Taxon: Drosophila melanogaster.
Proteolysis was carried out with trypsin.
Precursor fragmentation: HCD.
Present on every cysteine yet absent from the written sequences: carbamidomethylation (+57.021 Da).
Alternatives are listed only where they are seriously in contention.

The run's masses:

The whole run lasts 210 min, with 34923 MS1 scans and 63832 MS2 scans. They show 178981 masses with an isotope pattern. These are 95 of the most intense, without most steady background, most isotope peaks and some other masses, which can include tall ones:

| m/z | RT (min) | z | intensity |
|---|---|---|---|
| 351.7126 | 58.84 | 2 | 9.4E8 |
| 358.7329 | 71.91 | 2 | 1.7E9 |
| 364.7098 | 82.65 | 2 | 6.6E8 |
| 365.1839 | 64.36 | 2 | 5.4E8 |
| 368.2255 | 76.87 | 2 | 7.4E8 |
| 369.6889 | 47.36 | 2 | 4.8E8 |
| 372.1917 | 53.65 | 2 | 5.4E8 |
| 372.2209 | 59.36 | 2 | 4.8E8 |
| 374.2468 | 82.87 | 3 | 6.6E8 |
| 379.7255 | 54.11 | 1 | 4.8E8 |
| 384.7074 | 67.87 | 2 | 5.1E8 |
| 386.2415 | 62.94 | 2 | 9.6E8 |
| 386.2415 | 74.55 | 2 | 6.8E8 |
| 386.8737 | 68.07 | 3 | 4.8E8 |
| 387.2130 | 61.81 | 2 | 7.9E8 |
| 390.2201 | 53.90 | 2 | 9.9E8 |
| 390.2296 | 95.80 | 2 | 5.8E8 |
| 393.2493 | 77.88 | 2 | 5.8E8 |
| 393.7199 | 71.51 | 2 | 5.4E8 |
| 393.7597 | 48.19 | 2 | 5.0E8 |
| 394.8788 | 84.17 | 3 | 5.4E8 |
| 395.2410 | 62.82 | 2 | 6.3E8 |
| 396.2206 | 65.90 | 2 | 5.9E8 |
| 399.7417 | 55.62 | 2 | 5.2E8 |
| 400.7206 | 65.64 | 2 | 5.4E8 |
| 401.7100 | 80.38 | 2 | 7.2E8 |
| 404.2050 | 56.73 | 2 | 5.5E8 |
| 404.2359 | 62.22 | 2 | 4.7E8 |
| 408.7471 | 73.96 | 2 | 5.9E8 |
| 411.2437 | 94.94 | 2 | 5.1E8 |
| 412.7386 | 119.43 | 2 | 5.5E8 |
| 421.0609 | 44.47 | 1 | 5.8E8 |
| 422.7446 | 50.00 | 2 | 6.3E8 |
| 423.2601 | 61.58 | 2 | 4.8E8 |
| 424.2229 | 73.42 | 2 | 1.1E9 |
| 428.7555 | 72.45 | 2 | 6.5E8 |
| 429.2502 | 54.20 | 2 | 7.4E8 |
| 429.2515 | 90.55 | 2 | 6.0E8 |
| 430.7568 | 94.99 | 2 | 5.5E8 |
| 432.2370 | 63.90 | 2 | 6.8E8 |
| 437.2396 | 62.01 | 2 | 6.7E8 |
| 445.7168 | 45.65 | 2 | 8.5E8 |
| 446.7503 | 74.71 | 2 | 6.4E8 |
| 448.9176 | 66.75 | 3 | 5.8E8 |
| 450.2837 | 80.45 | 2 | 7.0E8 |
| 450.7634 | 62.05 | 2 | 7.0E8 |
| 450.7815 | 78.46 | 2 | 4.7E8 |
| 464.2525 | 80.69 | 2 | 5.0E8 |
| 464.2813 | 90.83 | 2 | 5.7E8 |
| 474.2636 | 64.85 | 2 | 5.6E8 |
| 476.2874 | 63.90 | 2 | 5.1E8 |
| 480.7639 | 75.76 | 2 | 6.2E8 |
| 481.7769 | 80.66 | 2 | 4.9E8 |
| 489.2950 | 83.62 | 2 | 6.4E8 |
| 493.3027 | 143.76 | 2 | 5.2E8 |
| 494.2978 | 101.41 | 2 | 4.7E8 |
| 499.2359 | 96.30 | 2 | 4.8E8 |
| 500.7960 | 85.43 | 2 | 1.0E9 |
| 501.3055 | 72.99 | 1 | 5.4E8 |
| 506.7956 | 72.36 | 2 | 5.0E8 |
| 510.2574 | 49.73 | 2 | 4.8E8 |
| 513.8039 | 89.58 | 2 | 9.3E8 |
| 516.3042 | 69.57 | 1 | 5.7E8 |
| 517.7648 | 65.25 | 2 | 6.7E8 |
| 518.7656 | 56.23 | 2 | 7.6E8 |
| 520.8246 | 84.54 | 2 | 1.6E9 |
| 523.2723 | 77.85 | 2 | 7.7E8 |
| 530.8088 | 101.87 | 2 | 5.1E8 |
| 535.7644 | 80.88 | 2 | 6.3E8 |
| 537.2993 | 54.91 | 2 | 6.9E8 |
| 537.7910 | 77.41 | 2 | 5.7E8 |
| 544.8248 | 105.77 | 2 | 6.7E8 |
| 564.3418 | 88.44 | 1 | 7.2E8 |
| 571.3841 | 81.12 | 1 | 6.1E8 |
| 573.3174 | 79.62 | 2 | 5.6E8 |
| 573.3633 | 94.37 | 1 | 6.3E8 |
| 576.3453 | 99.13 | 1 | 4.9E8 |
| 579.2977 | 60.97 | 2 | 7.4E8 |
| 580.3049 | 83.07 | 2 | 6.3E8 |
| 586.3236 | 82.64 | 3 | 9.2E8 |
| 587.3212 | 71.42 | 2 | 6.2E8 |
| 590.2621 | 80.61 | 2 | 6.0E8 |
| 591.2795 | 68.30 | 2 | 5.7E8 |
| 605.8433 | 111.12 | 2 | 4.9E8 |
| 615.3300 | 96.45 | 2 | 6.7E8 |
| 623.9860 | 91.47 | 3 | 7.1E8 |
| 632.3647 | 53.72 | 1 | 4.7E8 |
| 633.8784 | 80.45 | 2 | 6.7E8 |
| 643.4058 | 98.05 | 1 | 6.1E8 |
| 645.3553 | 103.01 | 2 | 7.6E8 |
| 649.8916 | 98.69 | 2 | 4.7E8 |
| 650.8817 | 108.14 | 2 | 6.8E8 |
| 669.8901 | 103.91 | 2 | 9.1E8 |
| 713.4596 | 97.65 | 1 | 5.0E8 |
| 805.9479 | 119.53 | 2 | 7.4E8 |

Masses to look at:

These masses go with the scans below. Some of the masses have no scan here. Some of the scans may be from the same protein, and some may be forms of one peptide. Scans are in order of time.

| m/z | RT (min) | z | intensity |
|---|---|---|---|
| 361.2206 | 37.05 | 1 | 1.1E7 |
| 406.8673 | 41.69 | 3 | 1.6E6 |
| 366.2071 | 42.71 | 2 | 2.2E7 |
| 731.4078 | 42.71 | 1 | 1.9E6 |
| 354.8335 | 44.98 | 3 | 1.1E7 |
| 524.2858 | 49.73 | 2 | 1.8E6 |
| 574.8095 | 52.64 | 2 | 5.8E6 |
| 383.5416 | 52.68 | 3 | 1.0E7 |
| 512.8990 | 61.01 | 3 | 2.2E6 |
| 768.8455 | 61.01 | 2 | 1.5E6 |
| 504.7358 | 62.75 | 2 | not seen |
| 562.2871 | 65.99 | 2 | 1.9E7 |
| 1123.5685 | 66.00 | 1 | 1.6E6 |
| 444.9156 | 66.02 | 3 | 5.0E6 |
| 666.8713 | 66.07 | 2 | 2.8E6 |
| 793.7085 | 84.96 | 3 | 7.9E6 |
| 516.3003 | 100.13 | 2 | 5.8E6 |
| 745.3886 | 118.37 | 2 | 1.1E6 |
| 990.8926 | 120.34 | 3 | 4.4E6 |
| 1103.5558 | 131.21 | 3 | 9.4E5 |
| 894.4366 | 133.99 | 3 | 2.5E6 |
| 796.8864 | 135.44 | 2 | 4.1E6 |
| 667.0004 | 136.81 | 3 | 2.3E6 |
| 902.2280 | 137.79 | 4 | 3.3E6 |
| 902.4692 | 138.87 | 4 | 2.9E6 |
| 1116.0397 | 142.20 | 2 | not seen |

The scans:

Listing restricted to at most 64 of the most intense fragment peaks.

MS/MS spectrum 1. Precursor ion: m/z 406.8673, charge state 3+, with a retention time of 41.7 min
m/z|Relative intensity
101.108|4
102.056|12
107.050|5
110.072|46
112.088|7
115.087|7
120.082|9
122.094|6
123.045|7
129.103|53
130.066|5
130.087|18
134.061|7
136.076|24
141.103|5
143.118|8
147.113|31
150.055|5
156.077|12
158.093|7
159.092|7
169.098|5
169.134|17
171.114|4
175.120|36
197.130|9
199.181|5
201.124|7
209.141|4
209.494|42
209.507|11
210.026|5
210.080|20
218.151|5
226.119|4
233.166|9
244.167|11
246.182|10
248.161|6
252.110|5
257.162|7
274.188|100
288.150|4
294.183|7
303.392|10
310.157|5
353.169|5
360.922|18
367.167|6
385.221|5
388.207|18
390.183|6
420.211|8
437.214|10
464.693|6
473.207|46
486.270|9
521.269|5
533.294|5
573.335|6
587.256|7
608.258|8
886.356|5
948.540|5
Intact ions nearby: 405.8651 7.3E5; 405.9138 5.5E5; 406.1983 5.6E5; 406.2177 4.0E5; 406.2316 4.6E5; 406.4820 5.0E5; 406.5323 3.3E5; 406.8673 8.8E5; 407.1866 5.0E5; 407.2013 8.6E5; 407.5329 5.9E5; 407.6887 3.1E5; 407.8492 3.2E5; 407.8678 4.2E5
Ions assigned: 175.120 [y1 +R] | 274.188 [y2 +V] | 486.270 [y4 +PD] | 288.150 [b2 +RM] | 367.167 [b5++ +CRE] | 473.207 [b7++ +PD] | 158.093 [y1-NH3] | 257.162 [y2-NH3] | 587.256 [b4-NH3] | 464.693 [b7-NH3++] | 102.056 [imm E] | 112.088 [imm R-NH3]
Best candidate: RMCREPDVR [0.98]

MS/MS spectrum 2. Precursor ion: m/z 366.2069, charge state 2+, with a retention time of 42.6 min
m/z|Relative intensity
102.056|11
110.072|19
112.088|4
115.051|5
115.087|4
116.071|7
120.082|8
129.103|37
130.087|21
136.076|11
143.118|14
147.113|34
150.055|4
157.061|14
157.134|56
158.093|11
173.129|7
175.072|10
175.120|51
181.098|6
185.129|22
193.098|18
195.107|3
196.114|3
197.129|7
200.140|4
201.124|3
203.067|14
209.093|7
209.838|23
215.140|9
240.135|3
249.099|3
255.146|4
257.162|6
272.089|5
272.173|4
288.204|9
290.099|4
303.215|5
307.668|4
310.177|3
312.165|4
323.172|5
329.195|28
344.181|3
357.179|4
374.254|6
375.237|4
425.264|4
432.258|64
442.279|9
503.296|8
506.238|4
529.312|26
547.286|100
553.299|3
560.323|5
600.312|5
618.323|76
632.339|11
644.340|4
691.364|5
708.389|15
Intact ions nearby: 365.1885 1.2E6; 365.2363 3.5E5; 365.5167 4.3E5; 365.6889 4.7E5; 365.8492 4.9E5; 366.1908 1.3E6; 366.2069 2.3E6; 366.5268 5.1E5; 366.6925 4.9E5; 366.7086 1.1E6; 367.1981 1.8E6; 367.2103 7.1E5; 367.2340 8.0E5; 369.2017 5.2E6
Ions assigned: 175.120 [y1 +R] | 375.237 [y3 +TV] | 432.258 [y4 +G] | 547.286 [y5 +D] | 618.323 [y6 +A] | 185.129 [b2 +LA] | 357.179 [b4 +DG] | 158.093 [y1-NH3] | 257.162 [y2-NH3] | 600.312 [y6-H2O] | 157.134 [a2] | 173.129 [int(TV-CO)] | 201.124 [int(TV)] | 112.088 [imm R-NH3]
Best candidate: LADGTVR [0.90]

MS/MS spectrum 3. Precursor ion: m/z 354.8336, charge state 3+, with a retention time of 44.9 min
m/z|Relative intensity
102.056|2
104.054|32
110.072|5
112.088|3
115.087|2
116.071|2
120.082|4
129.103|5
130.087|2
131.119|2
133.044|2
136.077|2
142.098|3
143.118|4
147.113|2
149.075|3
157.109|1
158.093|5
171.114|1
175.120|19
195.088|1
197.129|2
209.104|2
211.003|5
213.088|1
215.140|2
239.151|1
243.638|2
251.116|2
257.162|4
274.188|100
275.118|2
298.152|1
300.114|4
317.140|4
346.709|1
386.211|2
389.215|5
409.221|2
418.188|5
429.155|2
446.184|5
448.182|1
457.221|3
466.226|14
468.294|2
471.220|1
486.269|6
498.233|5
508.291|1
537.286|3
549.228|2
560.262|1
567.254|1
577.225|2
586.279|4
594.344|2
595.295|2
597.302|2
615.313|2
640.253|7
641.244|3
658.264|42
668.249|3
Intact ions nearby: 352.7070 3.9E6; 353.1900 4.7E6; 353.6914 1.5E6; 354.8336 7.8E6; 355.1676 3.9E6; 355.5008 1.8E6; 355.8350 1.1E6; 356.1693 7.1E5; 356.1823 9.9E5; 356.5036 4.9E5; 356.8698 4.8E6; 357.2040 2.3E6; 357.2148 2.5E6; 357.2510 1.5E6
Compared with scan 1, the neutral mass is about 156.10 Da lighter. Shared peaks include scan 1's y1, y2 and y4.
Ions assigned: 175.120 [y1 +R] | 274.188 [y2 +V] | 389.215 [y3 +D] | 486.269 [y4 +P] | 243.638 [y4++] | 615.313 [y5 +E] | 386.211 [y6++ +R] | 466.226 [y7++ +C] | 448.182 [b3 +MCR] | 577.225 [b4 +E] | 157.109 [y1-H2O] | 158.093 [y1-NH3] | 257.162 [y2-NH3] | 597.302 [y5-H2O] | 457.221 [y7-H2O++] | 549.228 [a4] | 213.088 [int(PD)] | 317.140 [int(CR)] | 446.184 [int(CRE)] | 498.233 [int(REPD)] | 102.056 [imm E] | 104.054 [imm M] | 112.088 [imm R-NH3] | 133.044 [imm C(cam)]
Best candidate: MCREPDVR [0.99]

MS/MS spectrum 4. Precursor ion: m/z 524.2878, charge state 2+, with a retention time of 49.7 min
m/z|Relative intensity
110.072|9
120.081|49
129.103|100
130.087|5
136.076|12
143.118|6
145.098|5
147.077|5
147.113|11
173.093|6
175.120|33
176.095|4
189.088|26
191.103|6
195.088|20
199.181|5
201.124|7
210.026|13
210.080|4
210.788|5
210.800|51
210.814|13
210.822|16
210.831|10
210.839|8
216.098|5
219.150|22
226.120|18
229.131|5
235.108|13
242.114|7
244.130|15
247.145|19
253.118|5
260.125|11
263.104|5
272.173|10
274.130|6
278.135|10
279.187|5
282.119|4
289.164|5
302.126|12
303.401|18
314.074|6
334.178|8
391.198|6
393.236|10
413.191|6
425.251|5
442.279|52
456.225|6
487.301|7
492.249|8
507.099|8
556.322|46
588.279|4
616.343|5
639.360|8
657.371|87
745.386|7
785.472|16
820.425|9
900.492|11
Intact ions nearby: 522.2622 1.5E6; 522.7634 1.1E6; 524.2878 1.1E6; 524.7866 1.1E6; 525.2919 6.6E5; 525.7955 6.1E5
Ions assigned: 175.120 [y1 +R] | 442.279 [y4 +PVA] | 556.322 [y5 +N] | 657.371 [y6 +T] | 785.472 [y7 +K] | 393.236 [y7++] | 900.492 [y8 +D] | 263.104 [b2 +FD] | 391.198 [b3 +K] | 492.249 [b4 +T] | 229.131 [y2-NH3] | 425.251 [y4-NH3] | 639.360 [y6-H2O] | 588.279 [b5-H2O] | 235.108 [a2] | 120.081 [imm F]
Best candidate: FDKTNPVAR [0.99]

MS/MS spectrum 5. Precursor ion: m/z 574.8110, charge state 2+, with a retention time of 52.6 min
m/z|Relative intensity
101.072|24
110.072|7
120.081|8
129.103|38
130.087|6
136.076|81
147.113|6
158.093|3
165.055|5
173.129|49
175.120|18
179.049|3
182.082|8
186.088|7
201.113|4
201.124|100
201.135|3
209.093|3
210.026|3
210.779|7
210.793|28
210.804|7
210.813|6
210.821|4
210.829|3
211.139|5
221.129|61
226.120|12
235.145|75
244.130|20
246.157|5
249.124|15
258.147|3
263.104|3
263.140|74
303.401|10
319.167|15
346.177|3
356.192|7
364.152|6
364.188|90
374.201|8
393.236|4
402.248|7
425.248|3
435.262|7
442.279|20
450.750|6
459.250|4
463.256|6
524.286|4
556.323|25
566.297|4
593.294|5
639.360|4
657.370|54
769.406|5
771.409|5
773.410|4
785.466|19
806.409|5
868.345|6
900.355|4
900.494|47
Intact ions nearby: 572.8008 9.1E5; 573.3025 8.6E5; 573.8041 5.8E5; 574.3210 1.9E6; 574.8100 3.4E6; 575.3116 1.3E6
Against scan 4, this peptide measures about 101.05 Da heavier. Recurring here: scan 4's y1, y4, y5, y6, y7, y7++ and y8. Shifted by that mass: that scan's b2 to 364.152 (b3 here), b4 to 593.294 (b5 here).
Ions assigned: 175.120 [y1 +R] | 246.157 [y2 +A] | 442.279 [y4 +PV] | 556.323 [y5 +N] | 657.370 [y6 +T] | 785.466 [y7 +K] | 393.236 [y7++] | 900.494 [y8 +D] | 450.750 [y8++] | 524.286 [y9++ +F] | 249.124 [b2 +TF] | 364.152 [b3 +D] | 593.294 [b5 +KT] | 158.093 [y1-NH3] | 425.248 [y4-NH3] | 639.360 [y6-H2O] | 221.129 [a2] | 566.297 [p-NH3++] | 120.081 [imm F]
Best candidate: TFDKTNPVAR [0.99]

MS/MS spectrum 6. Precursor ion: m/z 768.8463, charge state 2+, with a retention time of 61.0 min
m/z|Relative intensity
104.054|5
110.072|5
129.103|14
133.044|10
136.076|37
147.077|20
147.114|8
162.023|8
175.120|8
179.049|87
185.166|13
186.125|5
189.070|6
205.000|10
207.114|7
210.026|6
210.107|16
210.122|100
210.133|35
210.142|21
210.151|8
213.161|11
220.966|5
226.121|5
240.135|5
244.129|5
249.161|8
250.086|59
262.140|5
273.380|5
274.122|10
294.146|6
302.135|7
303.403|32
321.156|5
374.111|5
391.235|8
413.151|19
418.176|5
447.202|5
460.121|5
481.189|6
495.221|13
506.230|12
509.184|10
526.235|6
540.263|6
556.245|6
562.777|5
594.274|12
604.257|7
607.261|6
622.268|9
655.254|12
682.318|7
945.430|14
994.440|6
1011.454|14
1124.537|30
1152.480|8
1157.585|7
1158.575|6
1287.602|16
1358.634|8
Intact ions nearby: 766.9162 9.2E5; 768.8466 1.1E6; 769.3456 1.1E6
Ions assigned: 179.049 [y1 +C] | 250.086 [y2 +A] | 413.151 [y3 +Y] | 526.235 [y4 +L] | 244.129 [b2 +KD] | 682.318 [b6] | 1011.454 [b9 +SNQ] | 506.230 [b9++] | 1124.537 [b10 +L] | 562.777 [b10++] | 1287.602 [b11 +Y] | 1358.634 [b12 +A] | 226.121 [b2-H2O] | 302.135 [int(SDV)] | 110.072 [imm H] | 133.044 [imm C(cam)] | 136.076 [imm Y]
Best candidate: KDHSDVSNQLYAC [0.99]

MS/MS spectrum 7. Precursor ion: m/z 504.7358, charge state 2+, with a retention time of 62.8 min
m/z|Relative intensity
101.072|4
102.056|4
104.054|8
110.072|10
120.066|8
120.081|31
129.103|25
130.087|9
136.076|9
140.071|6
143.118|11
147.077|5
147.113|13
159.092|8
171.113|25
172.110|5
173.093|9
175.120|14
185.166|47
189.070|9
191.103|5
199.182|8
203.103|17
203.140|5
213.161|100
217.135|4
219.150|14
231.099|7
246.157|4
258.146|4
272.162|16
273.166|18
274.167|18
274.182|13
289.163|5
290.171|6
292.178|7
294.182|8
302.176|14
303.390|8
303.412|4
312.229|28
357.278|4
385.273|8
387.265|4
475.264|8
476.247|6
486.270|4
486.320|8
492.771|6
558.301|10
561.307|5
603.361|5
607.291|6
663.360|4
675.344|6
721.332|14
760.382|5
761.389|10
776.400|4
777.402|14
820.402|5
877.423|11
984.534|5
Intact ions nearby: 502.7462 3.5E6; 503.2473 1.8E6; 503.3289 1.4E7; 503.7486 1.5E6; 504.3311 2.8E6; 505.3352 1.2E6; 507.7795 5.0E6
Ions assigned: 175.120 [y1 +R] | 246.157 [y2 +A] | 476.247 [y4 +ET] | 607.291 [y5 +M] | 721.332 [y6 +N] | 820.402 [y7 +V] | 877.423 [y8 +G] | 189.070 [b2 +MG] | 102.056 [imm E] | 104.054 [imm M]
Best candidate: MGVNMETAR [0.90]

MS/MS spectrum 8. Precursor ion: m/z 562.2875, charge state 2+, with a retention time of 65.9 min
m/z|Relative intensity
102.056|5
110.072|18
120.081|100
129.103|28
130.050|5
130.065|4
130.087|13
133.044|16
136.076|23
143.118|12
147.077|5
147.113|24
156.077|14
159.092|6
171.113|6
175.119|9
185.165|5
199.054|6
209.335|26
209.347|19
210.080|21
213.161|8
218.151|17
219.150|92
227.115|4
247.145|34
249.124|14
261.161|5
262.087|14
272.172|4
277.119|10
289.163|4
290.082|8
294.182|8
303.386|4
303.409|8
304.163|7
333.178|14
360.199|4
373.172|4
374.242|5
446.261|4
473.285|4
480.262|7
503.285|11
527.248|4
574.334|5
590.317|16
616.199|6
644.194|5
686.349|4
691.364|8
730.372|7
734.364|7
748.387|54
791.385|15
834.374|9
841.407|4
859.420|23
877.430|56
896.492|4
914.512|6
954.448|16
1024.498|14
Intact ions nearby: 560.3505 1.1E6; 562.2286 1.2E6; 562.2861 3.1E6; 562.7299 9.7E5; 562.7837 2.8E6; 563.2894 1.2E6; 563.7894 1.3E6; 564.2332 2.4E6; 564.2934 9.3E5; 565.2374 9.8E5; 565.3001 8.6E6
Ions assigned: 147.113 [y1 +K] | 218.151 [y2 +A] | 333.178 [y3 +D] | 446.261 [y4 +I] | 503.285 [y5 +G] | 590.317 [y6 +S] | 691.364 [y7 +T] | 748.387 [y8 +G] | 877.430 [y9 +E] | 1024.498 [y10 +F] | 247.145 [b2 +VF] | 129.103 [y1-H2O] | 130.087 [y1-NH3] | 730.372 [y8-H2O] | 859.420 [y9-H2O] | 219.150 [a2] | 143.118 [int(GI-CO)] | 171.113 [int(GI)] | 249.124 [int(FE-CO)] | 277.119 [int(FE)] | 373.172 [int(SGID)] | 102.056 [imm E] | 120.081 [imm F]
Best candidate: VFEGTSGIDAK [0.99]

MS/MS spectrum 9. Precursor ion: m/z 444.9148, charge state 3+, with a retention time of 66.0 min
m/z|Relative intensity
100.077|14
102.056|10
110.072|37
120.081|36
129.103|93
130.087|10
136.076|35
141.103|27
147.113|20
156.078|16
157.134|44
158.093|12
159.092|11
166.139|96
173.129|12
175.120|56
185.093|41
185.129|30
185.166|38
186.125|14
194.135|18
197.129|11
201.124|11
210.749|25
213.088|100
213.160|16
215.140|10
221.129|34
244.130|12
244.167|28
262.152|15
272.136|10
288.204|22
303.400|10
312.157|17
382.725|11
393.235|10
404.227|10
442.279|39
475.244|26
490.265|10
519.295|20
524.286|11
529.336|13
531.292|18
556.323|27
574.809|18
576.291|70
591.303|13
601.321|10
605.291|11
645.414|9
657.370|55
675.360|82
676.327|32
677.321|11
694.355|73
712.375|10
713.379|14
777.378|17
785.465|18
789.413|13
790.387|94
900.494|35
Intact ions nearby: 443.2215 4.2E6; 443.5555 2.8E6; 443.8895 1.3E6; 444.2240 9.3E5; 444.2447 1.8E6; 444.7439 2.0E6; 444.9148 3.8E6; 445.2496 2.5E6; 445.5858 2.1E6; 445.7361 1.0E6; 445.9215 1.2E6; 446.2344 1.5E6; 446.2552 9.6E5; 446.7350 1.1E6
Relative to scan 5, the neutral mass is about 184.12 Da heavier. The peaks in common include scan 5's y1, y4, y5, y6, y7, y7++, y8 and y9++.
Ions assigned: 175.120 [y1 +R] | 442.279 [y4 +PVA] | 556.323 [y5 +N] | 657.370 [y6 +T] | 785.465 [y7 +K] | 393.235 [y7++] | 900.494 [y8 +D] | 524.286 [y9++ +F] | 574.809 [y10++ +T] | 185.129 [b2 +IA] | 158.093 [y1-NH3] | 601.321 [y11-H2O++] | 157.134 [a2] | 120.081 [imm F]
Best candidate: IATFDKTNPVAR [0.99]

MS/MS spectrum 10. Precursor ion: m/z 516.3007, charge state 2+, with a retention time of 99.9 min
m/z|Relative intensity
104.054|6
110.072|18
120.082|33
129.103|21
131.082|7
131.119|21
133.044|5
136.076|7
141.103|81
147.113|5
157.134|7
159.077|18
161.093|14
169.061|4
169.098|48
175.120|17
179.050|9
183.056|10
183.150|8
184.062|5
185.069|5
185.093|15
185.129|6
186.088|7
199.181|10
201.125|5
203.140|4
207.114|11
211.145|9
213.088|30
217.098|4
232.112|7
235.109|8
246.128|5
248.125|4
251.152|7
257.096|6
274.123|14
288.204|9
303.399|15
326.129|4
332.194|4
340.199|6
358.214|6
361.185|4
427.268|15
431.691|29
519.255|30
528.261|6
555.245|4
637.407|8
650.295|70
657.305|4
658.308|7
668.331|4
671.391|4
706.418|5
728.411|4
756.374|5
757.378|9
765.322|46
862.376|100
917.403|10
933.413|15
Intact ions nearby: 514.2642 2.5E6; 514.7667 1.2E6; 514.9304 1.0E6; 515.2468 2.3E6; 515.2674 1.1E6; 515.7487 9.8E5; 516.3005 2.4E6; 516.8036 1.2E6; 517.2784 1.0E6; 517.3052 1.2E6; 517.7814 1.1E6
Ions assigned: 161.093 [y2 +AA] | 248.125 [y3 +S] | 186.088 [b2 +GQ] | 427.268 [b4 +KI] | 637.407 [b6 +PI] | 169.061 [b2-NH3] | 120.082 [imm F]
Best candidate: GQKIPIFSAA [0.75]; alternatively other [0.25]

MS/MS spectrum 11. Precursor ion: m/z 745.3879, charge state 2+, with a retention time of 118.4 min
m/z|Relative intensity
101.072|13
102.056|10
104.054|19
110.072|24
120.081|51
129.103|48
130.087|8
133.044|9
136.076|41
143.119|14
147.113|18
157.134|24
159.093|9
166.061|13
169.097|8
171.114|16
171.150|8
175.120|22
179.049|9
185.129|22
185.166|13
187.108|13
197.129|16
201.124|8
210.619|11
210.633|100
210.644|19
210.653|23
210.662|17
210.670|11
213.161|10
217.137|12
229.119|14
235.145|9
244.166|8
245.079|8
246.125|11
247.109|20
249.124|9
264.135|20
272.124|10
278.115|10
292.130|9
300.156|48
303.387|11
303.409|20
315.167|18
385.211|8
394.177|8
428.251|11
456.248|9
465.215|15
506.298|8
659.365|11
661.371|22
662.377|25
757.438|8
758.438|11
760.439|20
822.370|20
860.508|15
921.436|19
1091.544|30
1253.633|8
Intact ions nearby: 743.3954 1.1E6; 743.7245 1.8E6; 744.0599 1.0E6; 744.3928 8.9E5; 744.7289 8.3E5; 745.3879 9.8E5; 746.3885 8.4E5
Ions assigned: 147.113 [y1 +K] | 394.177 [y3 +CS] | 465.215 [y4 +A] | 822.370 [y7 +DEI] | 921.436 [y8 +V] | 1091.544 [y10 +GL] | 185.129 [b2 +AL] | 300.156 [b3 +D] | 456.248 [b5 +VG] | 129.103 [y1-H2O] | 130.087 [y1-NH3] | 157.134 [a2] | 428.251 [a5] | 102.056 [imm E] | 133.044 [imm C(cam)]
Best candidate: ALDVGLVDEIACSK [0.99]

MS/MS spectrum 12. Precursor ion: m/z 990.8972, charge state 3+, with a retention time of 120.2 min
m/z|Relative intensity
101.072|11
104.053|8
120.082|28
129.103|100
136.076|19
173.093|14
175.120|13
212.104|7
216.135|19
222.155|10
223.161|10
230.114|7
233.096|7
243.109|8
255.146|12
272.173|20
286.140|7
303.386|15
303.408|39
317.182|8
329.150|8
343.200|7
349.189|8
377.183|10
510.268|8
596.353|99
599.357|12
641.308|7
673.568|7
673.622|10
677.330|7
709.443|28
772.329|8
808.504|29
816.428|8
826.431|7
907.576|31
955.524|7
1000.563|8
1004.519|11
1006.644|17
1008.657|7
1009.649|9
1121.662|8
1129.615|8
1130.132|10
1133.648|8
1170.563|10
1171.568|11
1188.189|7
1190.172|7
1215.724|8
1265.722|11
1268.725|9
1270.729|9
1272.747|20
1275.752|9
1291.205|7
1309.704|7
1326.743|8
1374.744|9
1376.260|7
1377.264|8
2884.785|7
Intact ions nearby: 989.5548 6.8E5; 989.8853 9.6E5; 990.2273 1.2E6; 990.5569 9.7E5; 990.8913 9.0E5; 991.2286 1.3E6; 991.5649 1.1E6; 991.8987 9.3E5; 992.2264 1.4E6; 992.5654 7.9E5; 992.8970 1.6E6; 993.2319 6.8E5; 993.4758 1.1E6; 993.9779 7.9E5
Ions assigned: 175.120 [y1 +R] | 826.431 [b9] | 1376.260 [y25-H2O++] | 1133.648 [b12-H2O] | 1268.725 [b24-H2O++] | 101.072 [imm Q] | 120.082 [imm F]
Best candidate: TVSGVN[Deamidated]GPLVILDEVKFPKFAEIVQLR at M+1 [0.55]; alternatively other [0.45]

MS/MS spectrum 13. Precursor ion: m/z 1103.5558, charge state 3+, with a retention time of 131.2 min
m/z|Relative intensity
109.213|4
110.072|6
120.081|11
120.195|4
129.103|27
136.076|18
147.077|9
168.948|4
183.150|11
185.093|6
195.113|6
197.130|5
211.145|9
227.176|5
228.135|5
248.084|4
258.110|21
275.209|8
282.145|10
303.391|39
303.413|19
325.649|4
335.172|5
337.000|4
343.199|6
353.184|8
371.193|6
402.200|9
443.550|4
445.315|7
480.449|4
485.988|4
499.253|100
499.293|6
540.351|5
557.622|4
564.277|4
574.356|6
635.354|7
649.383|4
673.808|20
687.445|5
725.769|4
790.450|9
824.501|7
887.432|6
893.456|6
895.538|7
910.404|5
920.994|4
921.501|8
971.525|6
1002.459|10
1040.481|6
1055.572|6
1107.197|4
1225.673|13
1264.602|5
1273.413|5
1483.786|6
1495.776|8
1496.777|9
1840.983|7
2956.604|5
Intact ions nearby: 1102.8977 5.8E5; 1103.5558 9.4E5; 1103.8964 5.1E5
Ions assigned: 275.209 [y2 +KK] | 445.315 [y4 +GL] | 574.356 [y5 +E] | 687.445 [y6 +L] | 824.501 [y7 +H] | 895.538 [y8 +A] | 1055.572 [y9 +C] | 1225.673 [y11 +GL] | 1483.786 [y13 +Q[Deamidated]E] | 1840.983 [y16 +PLF] | 920.994 [y16++] | 971.525 [y17++ +T] | 258.110 [b3 +AAD] | 371.193 [b4 +L] | 499.293 [b5 +K] | 887.432 [b8 +ECV] | 1002.459 [b9 +D] | 1264.602 [b11 +YV] | 129.103 [y1-H2O] | 353.184 [b4-H2O] | 343.199 [a4] | 110.072 [imm H] | 120.081 [imm F] | 136.076 [imm Y] | 921.501 [y16++ M+1]
Best candidate: AADLKECVDYVTTPLFQ[Deamidated]EGLCAHLEGLKK at M+2 [0.90]

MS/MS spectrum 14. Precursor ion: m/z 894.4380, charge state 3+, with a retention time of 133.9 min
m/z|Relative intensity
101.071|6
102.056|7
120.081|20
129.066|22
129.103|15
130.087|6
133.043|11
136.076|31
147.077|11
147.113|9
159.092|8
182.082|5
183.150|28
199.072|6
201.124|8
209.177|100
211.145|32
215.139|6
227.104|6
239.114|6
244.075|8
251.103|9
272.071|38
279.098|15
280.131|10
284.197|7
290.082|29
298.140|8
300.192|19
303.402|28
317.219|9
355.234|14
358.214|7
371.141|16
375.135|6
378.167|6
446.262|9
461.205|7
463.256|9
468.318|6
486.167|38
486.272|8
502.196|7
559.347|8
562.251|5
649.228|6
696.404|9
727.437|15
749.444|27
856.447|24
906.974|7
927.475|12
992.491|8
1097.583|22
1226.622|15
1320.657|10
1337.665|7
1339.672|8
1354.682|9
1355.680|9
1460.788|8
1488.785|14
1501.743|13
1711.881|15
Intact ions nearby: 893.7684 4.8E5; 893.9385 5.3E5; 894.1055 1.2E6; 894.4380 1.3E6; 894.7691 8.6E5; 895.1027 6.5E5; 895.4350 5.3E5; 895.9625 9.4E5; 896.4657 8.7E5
Ions assigned: 147.113 [y1 +K] | 317.219 [y3 +GL] | 446.262 [y4 +E] | 559.347 [y5 +L] | 696.404 [y6 +H] | 927.475 [y8 +CA] | 1097.583 [y10 +GL] | 1226.622 [y11 +E] | 1354.682 [y12 +Q] | 1501.743 [y13 +F] | 1711.881 [y15 +PL] | 856.447 [y15++] | 906.974 [y16++ +T] | 290.082 [b2 +EC] | 129.103 [y1-H2O] | 130.087 [y1-NH3] | 300.192 [y3-NH3] | 1337.665 [y12-NH3] | 272.071 [b2-H2O] | 371.141 [b3-H2O] | 486.167 [b4-H2O] | 649.228 [b5-H2O] | 102.056 [a1] | 183.150 [int(PL-CO)] | 201.124 [int(VT)] | 211.145 [int(PL)] | 251.103 [int(DY-CO)] | 279.098 [int(DY)] | 358.214 [int(PLF)] | 375.135 [int(CVD)] | 378.167 [int(VDY)] | 486.272 [int(PLFQ)] | 101.071 [imm Q] | 120.081 [imm F] | 133.043 [imm C(cam)] | 136.076 [imm Y] | 1355.680 [y12 M+1]
Best candidate: ECVDYVTTPLFQEGLCAHLEGLK at M+2 [0.99]

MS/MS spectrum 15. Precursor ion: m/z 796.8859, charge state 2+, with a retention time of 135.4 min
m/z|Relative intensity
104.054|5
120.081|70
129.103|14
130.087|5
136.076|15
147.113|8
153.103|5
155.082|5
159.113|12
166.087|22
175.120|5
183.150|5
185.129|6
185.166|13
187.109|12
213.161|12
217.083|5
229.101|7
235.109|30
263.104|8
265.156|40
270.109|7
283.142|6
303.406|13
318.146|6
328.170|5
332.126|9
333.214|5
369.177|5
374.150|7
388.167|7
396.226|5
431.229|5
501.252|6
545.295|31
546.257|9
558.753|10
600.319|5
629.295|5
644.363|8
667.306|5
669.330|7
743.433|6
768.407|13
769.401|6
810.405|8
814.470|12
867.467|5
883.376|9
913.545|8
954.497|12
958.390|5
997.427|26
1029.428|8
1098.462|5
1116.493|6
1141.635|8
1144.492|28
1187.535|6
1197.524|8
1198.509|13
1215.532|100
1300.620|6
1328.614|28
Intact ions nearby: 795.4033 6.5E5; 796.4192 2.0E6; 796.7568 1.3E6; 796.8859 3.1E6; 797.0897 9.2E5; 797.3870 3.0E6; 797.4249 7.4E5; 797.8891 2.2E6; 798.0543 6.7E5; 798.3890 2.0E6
Ions assigned: 166.087 [y1 +F] | 265.156 [y2 +V] | 187.109 [b2 +SV] | 667.306 [b6] | 883.376 [b8 +TD] | 997.427 [b9 +N] | 1144.492 [b10 +F] | 1215.532 [b11 +A] | 1328.614 [b12 +I] | 1197.524 [b11-H2O] | 1198.509 [b11-NH3] | 159.113 [a2] | 1116.493 [a10] | 1187.535 [a11] | 1300.620 [a12] | 185.129 [int(AI)] | 185.166 [int(VL-CO)] | 213.161 [int(VL)] | 217.083 [int(TD)] | 120.081 [imm F]
Best candidate: SVLDDHTDNFAIVF [0.99]

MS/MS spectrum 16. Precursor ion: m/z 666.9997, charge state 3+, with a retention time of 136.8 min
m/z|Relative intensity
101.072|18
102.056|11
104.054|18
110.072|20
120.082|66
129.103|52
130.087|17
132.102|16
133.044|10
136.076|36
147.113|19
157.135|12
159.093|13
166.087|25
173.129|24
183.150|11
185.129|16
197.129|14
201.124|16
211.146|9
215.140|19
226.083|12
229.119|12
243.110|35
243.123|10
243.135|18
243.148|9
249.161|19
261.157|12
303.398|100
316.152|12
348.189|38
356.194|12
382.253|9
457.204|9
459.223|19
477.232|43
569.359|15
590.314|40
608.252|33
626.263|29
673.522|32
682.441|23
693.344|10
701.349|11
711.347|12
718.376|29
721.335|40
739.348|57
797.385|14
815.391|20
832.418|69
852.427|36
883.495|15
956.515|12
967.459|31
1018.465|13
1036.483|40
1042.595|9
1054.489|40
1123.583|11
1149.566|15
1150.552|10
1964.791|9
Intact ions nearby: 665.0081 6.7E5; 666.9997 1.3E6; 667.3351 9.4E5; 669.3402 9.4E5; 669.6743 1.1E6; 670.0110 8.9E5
Ions assigned: 147.113 [y1 +K] | 261.157 [y2 +N] | 348.189 [y3 +S] | 477.232 [y4 +E] | 590.314 [y5 +I] | 718.376 [y6 +Q] | 832.418 [y7 +N] | 243.135 [b2 +EL] | 626.263 [b5 +MHD] | 739.348 [b6 +L] | 852.427 [b7 +I] | 967.459 [b8 +D] | 1054.489 [b9 +S] | 129.103 [y1-H2O] | 130.087 [y1-NH3] | 243.148 [y2-H2O] | 166.087 [y3-NH3++] | 459.223 [y4-H2O] | 701.349 [y6-NH3] | 815.391 [y7-NH3] | 608.252 [b5-H2O] | 721.335 [b6-H2O] | 1036.483 [b9-H2O] | 1149.566 [b10-H2O] | 102.056 [a1] | 215.140 [a2] | 711.347 [a6] | 173.129 [int(SI-CO)] | 201.124 [int(SI)] | 229.119 [int(DL)] | 243.110 [int(NQ)] | 316.152 [int(IDS)] | 356.194 [int(INQ)] | 101.072 [imm Q] | 104.054 [imm M] | 110.072 [imm H]
Best candidate: ELMHDLIDSINQIESNK [0.99]

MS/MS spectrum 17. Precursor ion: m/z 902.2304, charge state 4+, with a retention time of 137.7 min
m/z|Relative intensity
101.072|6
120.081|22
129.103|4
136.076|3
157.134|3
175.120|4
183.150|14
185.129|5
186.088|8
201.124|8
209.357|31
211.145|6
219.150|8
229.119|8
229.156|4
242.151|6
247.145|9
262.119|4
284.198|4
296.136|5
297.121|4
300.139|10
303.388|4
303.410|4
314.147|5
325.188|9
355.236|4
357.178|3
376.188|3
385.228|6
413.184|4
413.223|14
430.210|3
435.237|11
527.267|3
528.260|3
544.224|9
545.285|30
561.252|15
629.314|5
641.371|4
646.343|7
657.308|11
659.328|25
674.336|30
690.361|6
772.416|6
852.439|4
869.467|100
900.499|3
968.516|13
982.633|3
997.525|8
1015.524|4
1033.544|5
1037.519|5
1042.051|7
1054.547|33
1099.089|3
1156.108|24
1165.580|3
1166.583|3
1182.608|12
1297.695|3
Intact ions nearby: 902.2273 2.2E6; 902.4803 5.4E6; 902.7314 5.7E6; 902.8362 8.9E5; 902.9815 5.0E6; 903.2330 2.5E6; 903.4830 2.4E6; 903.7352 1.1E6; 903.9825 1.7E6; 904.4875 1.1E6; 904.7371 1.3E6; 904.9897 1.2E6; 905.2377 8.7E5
Ions assigned: 175.120 [y1 +R] | 545.285 [y4 +PWS] | 659.328 [y5 +N] | 772.416 [y6 +I] | 869.467 [y7 +P] | 435.237 [y7++] | 997.525 [y8 +Q] | 1054.547 [y9 +G] | 1182.608 [y10 +Q] | 247.145 [b2 +VF] | 690.361 [b7] | 900.499 [b9 +PI] | 1015.524 [b10 +D] | 1297.695 [b13 +KGP] | 968.516 [b19++] | 1042.051 [b20++ +F] | 1156.108 [b22++ +LD] | 528.260 [y4-NH3] | 852.439 [y7-NH3] | 1037.519 [y9-NH3] | 1165.580 [y10-NH3] | 1033.544 [b20-NH3++] | 219.150 [a2] | 157.134 [int(LA-CO)] | 183.150 [int(PI-CO)] | 185.129 [int(LA)] | 186.088 [int(QG)] | 201.124 [int(ID-CO)] | 211.145 [int(PI)] | 229.119 [int(ID)] | 242.151 [int(IQ)] | 262.119 [int(FN)] | 314.147 [int(QGQ)] | 325.188 [int(PIN)] | 357.178 [int(DIQ)] | 376.188 [int(DFL)] | 101.072 [imm Q] | 120.081 [imm F] | 1166.583 [y10-NH3 M+1]
Best candidate: VFNGSGKPIDKGPPILAEDFLDIQGQPINPWSR [0.99]

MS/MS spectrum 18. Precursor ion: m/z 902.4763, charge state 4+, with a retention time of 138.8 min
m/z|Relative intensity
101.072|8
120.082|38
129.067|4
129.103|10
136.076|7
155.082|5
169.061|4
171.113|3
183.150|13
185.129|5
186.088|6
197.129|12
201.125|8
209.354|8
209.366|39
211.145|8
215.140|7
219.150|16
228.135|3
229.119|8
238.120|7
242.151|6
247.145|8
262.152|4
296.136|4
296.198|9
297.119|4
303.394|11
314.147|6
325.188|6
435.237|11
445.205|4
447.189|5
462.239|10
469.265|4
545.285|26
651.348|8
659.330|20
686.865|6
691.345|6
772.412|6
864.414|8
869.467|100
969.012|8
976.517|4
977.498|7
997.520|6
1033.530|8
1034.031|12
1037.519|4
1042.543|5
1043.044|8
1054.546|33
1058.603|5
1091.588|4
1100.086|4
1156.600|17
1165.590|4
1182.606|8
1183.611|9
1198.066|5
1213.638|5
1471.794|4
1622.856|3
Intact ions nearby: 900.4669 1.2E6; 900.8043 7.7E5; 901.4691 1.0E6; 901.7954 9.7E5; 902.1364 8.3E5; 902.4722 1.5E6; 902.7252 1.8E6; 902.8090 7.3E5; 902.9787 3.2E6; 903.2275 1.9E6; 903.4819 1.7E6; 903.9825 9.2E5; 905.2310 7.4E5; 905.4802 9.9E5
Compared with scan 17, the neutral mass is about 0.98 Da heavier. The peaks in common include that scan's y4, y5, y6, y7, y7++, y8, y9 and y10. Moved by the same mass, divided by the ion's charge: that scan's b7 to 691.345, b19++ to 969.012, b20++ to 1042.543, b22++ to 1156.600.
Ions assigned: 262.152 [y2 +SR] | 545.285 [y4 +PW] | 659.330 [y5 +N] | 772.412 [y6 +I] | 869.467 [y7 +P] | 435.237 [y7++] | 997.520 [y8 +Q] | 1054.546 [y9 +G] | 1182.606 [y10 +Q] | 247.145 [b2 +VF] | 691.345 [b7] | 969.012 [b19++] | 1042.543 [b20++ +F] | 1156.600 [b22++ +LD] | 1037.519 [y9-NH3] | 1183.611 [b12-H2O] | 1033.530 [b20-H2O++] | 1034.031 [b20-NH3++] | 219.150 [a2] | 155.082 [int(GP)] | 183.150 [int(PI-CO)] | 185.129 [int(LA)] | 186.088 [int(QG)] | 201.125 [int(ID-CO)] | 211.145 [int(PI)] | 228.135 [int(IN)] | 229.119 [int(ID)] | 242.151 [int(IQ)] | 314.147 [int(QGQ)] | 325.188 [int(PIN)] | 101.072 [imm Q] | 120.082 [imm F] | 1043.044 [b20++ M+1]
Best candidate: VFN[Deamidated]GSGKPIDKGPPILAEDFLDIQGQPINPWSR [0.80]; alternatively other [0.20]

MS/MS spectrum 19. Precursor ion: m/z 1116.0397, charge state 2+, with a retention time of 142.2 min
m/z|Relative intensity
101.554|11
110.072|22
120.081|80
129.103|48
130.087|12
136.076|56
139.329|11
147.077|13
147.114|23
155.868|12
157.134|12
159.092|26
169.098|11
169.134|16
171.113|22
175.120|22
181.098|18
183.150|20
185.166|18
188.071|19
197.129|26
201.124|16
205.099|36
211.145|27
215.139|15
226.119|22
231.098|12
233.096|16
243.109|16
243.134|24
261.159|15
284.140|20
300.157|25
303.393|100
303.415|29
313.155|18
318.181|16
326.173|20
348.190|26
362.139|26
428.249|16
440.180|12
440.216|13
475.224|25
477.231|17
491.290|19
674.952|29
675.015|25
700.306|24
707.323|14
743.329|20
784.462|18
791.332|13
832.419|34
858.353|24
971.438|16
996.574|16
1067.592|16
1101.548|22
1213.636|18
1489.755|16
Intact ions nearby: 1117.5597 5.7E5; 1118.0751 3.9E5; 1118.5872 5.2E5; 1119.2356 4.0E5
Compared with scan 16, the neutral mass is about 232.09 Da heavier. Shared peaks include scan 16's y1, y2, y3, y4 and y7. Moved by the same mass: scan 16's b2 to 475.224 (b4 here), b5 to 858.353 (b7 here), b6 to 971.438 (b8 here).
Ions assigned: 147.114 [y1 +K] | 261.159 [y2 +N] | 348.190 [y3 +S] | 477.231 [y4 +E] | 832.419 [y7 +NQI] | 233.096 [b2 +TM] | 362.139 [b3 +E] | 475.224 [b4 +L] | 743.329 [b6 +MH] | 858.353 [b7 +D] | 971.438 [b8 +L] | 129.103 [y1-H2O] | 130.087 [y1-NH3] | 205.099 [a2] | 110.072 [imm H]
Best candidate: TMELMHDLIDSINQIESNK [0.99]

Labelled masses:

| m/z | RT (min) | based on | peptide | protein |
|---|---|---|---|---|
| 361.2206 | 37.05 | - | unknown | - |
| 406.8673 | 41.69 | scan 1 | RMCREPDVR | Enoyl-CoA delta isomerase 1, mitochondrial (Q6NN20) |
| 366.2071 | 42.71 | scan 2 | LADGTVR | Vha55 |
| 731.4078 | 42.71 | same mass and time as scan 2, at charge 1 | LADGTVR | Vha55 |
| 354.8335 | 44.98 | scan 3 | MCREPDVR | Enoyl-CoA delta isomerase 1, mitochondrial (Q6NN20) |
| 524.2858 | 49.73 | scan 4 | FDKTNPVAR | Enoyl-CoA delta isomerase 1, mitochondrial (Q6NN20) |
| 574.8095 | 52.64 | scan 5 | TFDKTNPVAR | Enoyl-CoA delta isomerase 1, mitochondrial (Q6NN20) |
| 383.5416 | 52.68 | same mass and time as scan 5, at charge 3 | TFDKTNPVAR | Enoyl-CoA delta isomerase 1, mitochondrial (Q6NN20) |
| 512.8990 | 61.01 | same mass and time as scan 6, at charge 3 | KDHSDVSNQLYAC | Vha55 |
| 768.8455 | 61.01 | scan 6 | KDHSDVSNQLYAC | Vha55 |
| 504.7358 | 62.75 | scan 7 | MGVNMETAR | Vha55 |
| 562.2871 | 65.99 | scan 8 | VFEGTSGIDAK | Vha55 |
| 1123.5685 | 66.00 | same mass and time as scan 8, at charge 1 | VFEGTSGIDAK | Vha55 |
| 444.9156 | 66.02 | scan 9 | IATFDKTNPVAR | Enoyl-CoA delta isomerase 1, mitochondrial (Q6NN20) |
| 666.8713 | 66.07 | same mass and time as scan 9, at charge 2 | IATFDKTNPVAR | Enoyl-CoA delta isomerase 1, mitochondrial (Q6NN20) |
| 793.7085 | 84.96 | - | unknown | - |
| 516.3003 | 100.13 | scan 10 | GQKIPIFSAA (uncertain) | Vha55, if the peptide is right |
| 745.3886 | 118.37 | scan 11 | ALDVGLVDEIACSK | Enoyl-CoA delta isomerase 1, mitochondrial (Q6NN20) |
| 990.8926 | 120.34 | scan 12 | TVSGVN[Deamidated]GPLVILDEVKFPKFAEIVQLR at M+1 (uncertain) | Vha55, if the peptide is right |
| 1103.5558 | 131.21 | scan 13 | AADLKECVDYVTTPLFQ[Deamidated]EGLCAHLEGLKK at M+2 | Enoyl-CoA delta isomerase 1, mitochondrial (Q6NN20) |
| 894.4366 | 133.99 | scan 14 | ECVDYVTTPLFQEGLCAHLEGLK at M+2 | Enoyl-CoA delta isomerase 1, mitochondrial (Q6NN20) |
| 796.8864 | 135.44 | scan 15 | SVLDDHTDNFAIVF | Vha55 |
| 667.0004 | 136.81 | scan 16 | ELMHDLIDSINQIESNK | Enoyl-CoA delta isomerase 1, mitochondrial (Q6NN20) |
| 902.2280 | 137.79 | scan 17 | VFNGSGKPIDKGPPILAEDFLDIQGQPINPWSR | Vha55 |
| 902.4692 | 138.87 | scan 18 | VFN[Deamidated]GSGKPIDKGPPILAEDFLDIQGQPINPWSR (uncertain) | Vha55, if the peptide is right |
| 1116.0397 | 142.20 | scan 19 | TMELMHDLIDSINQIESNK | Enoyl-CoA delta isomerase 1, mitochondrial (Q6NN20) |

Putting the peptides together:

- Scans 1, 3, 4, 5, 9, 11, 13, 14, 16 and 19: 10 peptides of Enoyl-CoA delta isomerase 1, mitochondrial (CG4592, Q6NN20). These scans cover residues 59-77, 202-215, 226-237, 242-250 and 257-285 of its 287 residues.
- Scans 2, 6, 7, 8, 15 and 17: 6 peptides of V-type proton ATPase subunit B (Vha55, P31409). These scans cover residues 55-61, 77-87, 110-142, 198-211, 214-222 and 393-405 of its 490 residues. Scans 10, 12 and 18 may belong here too.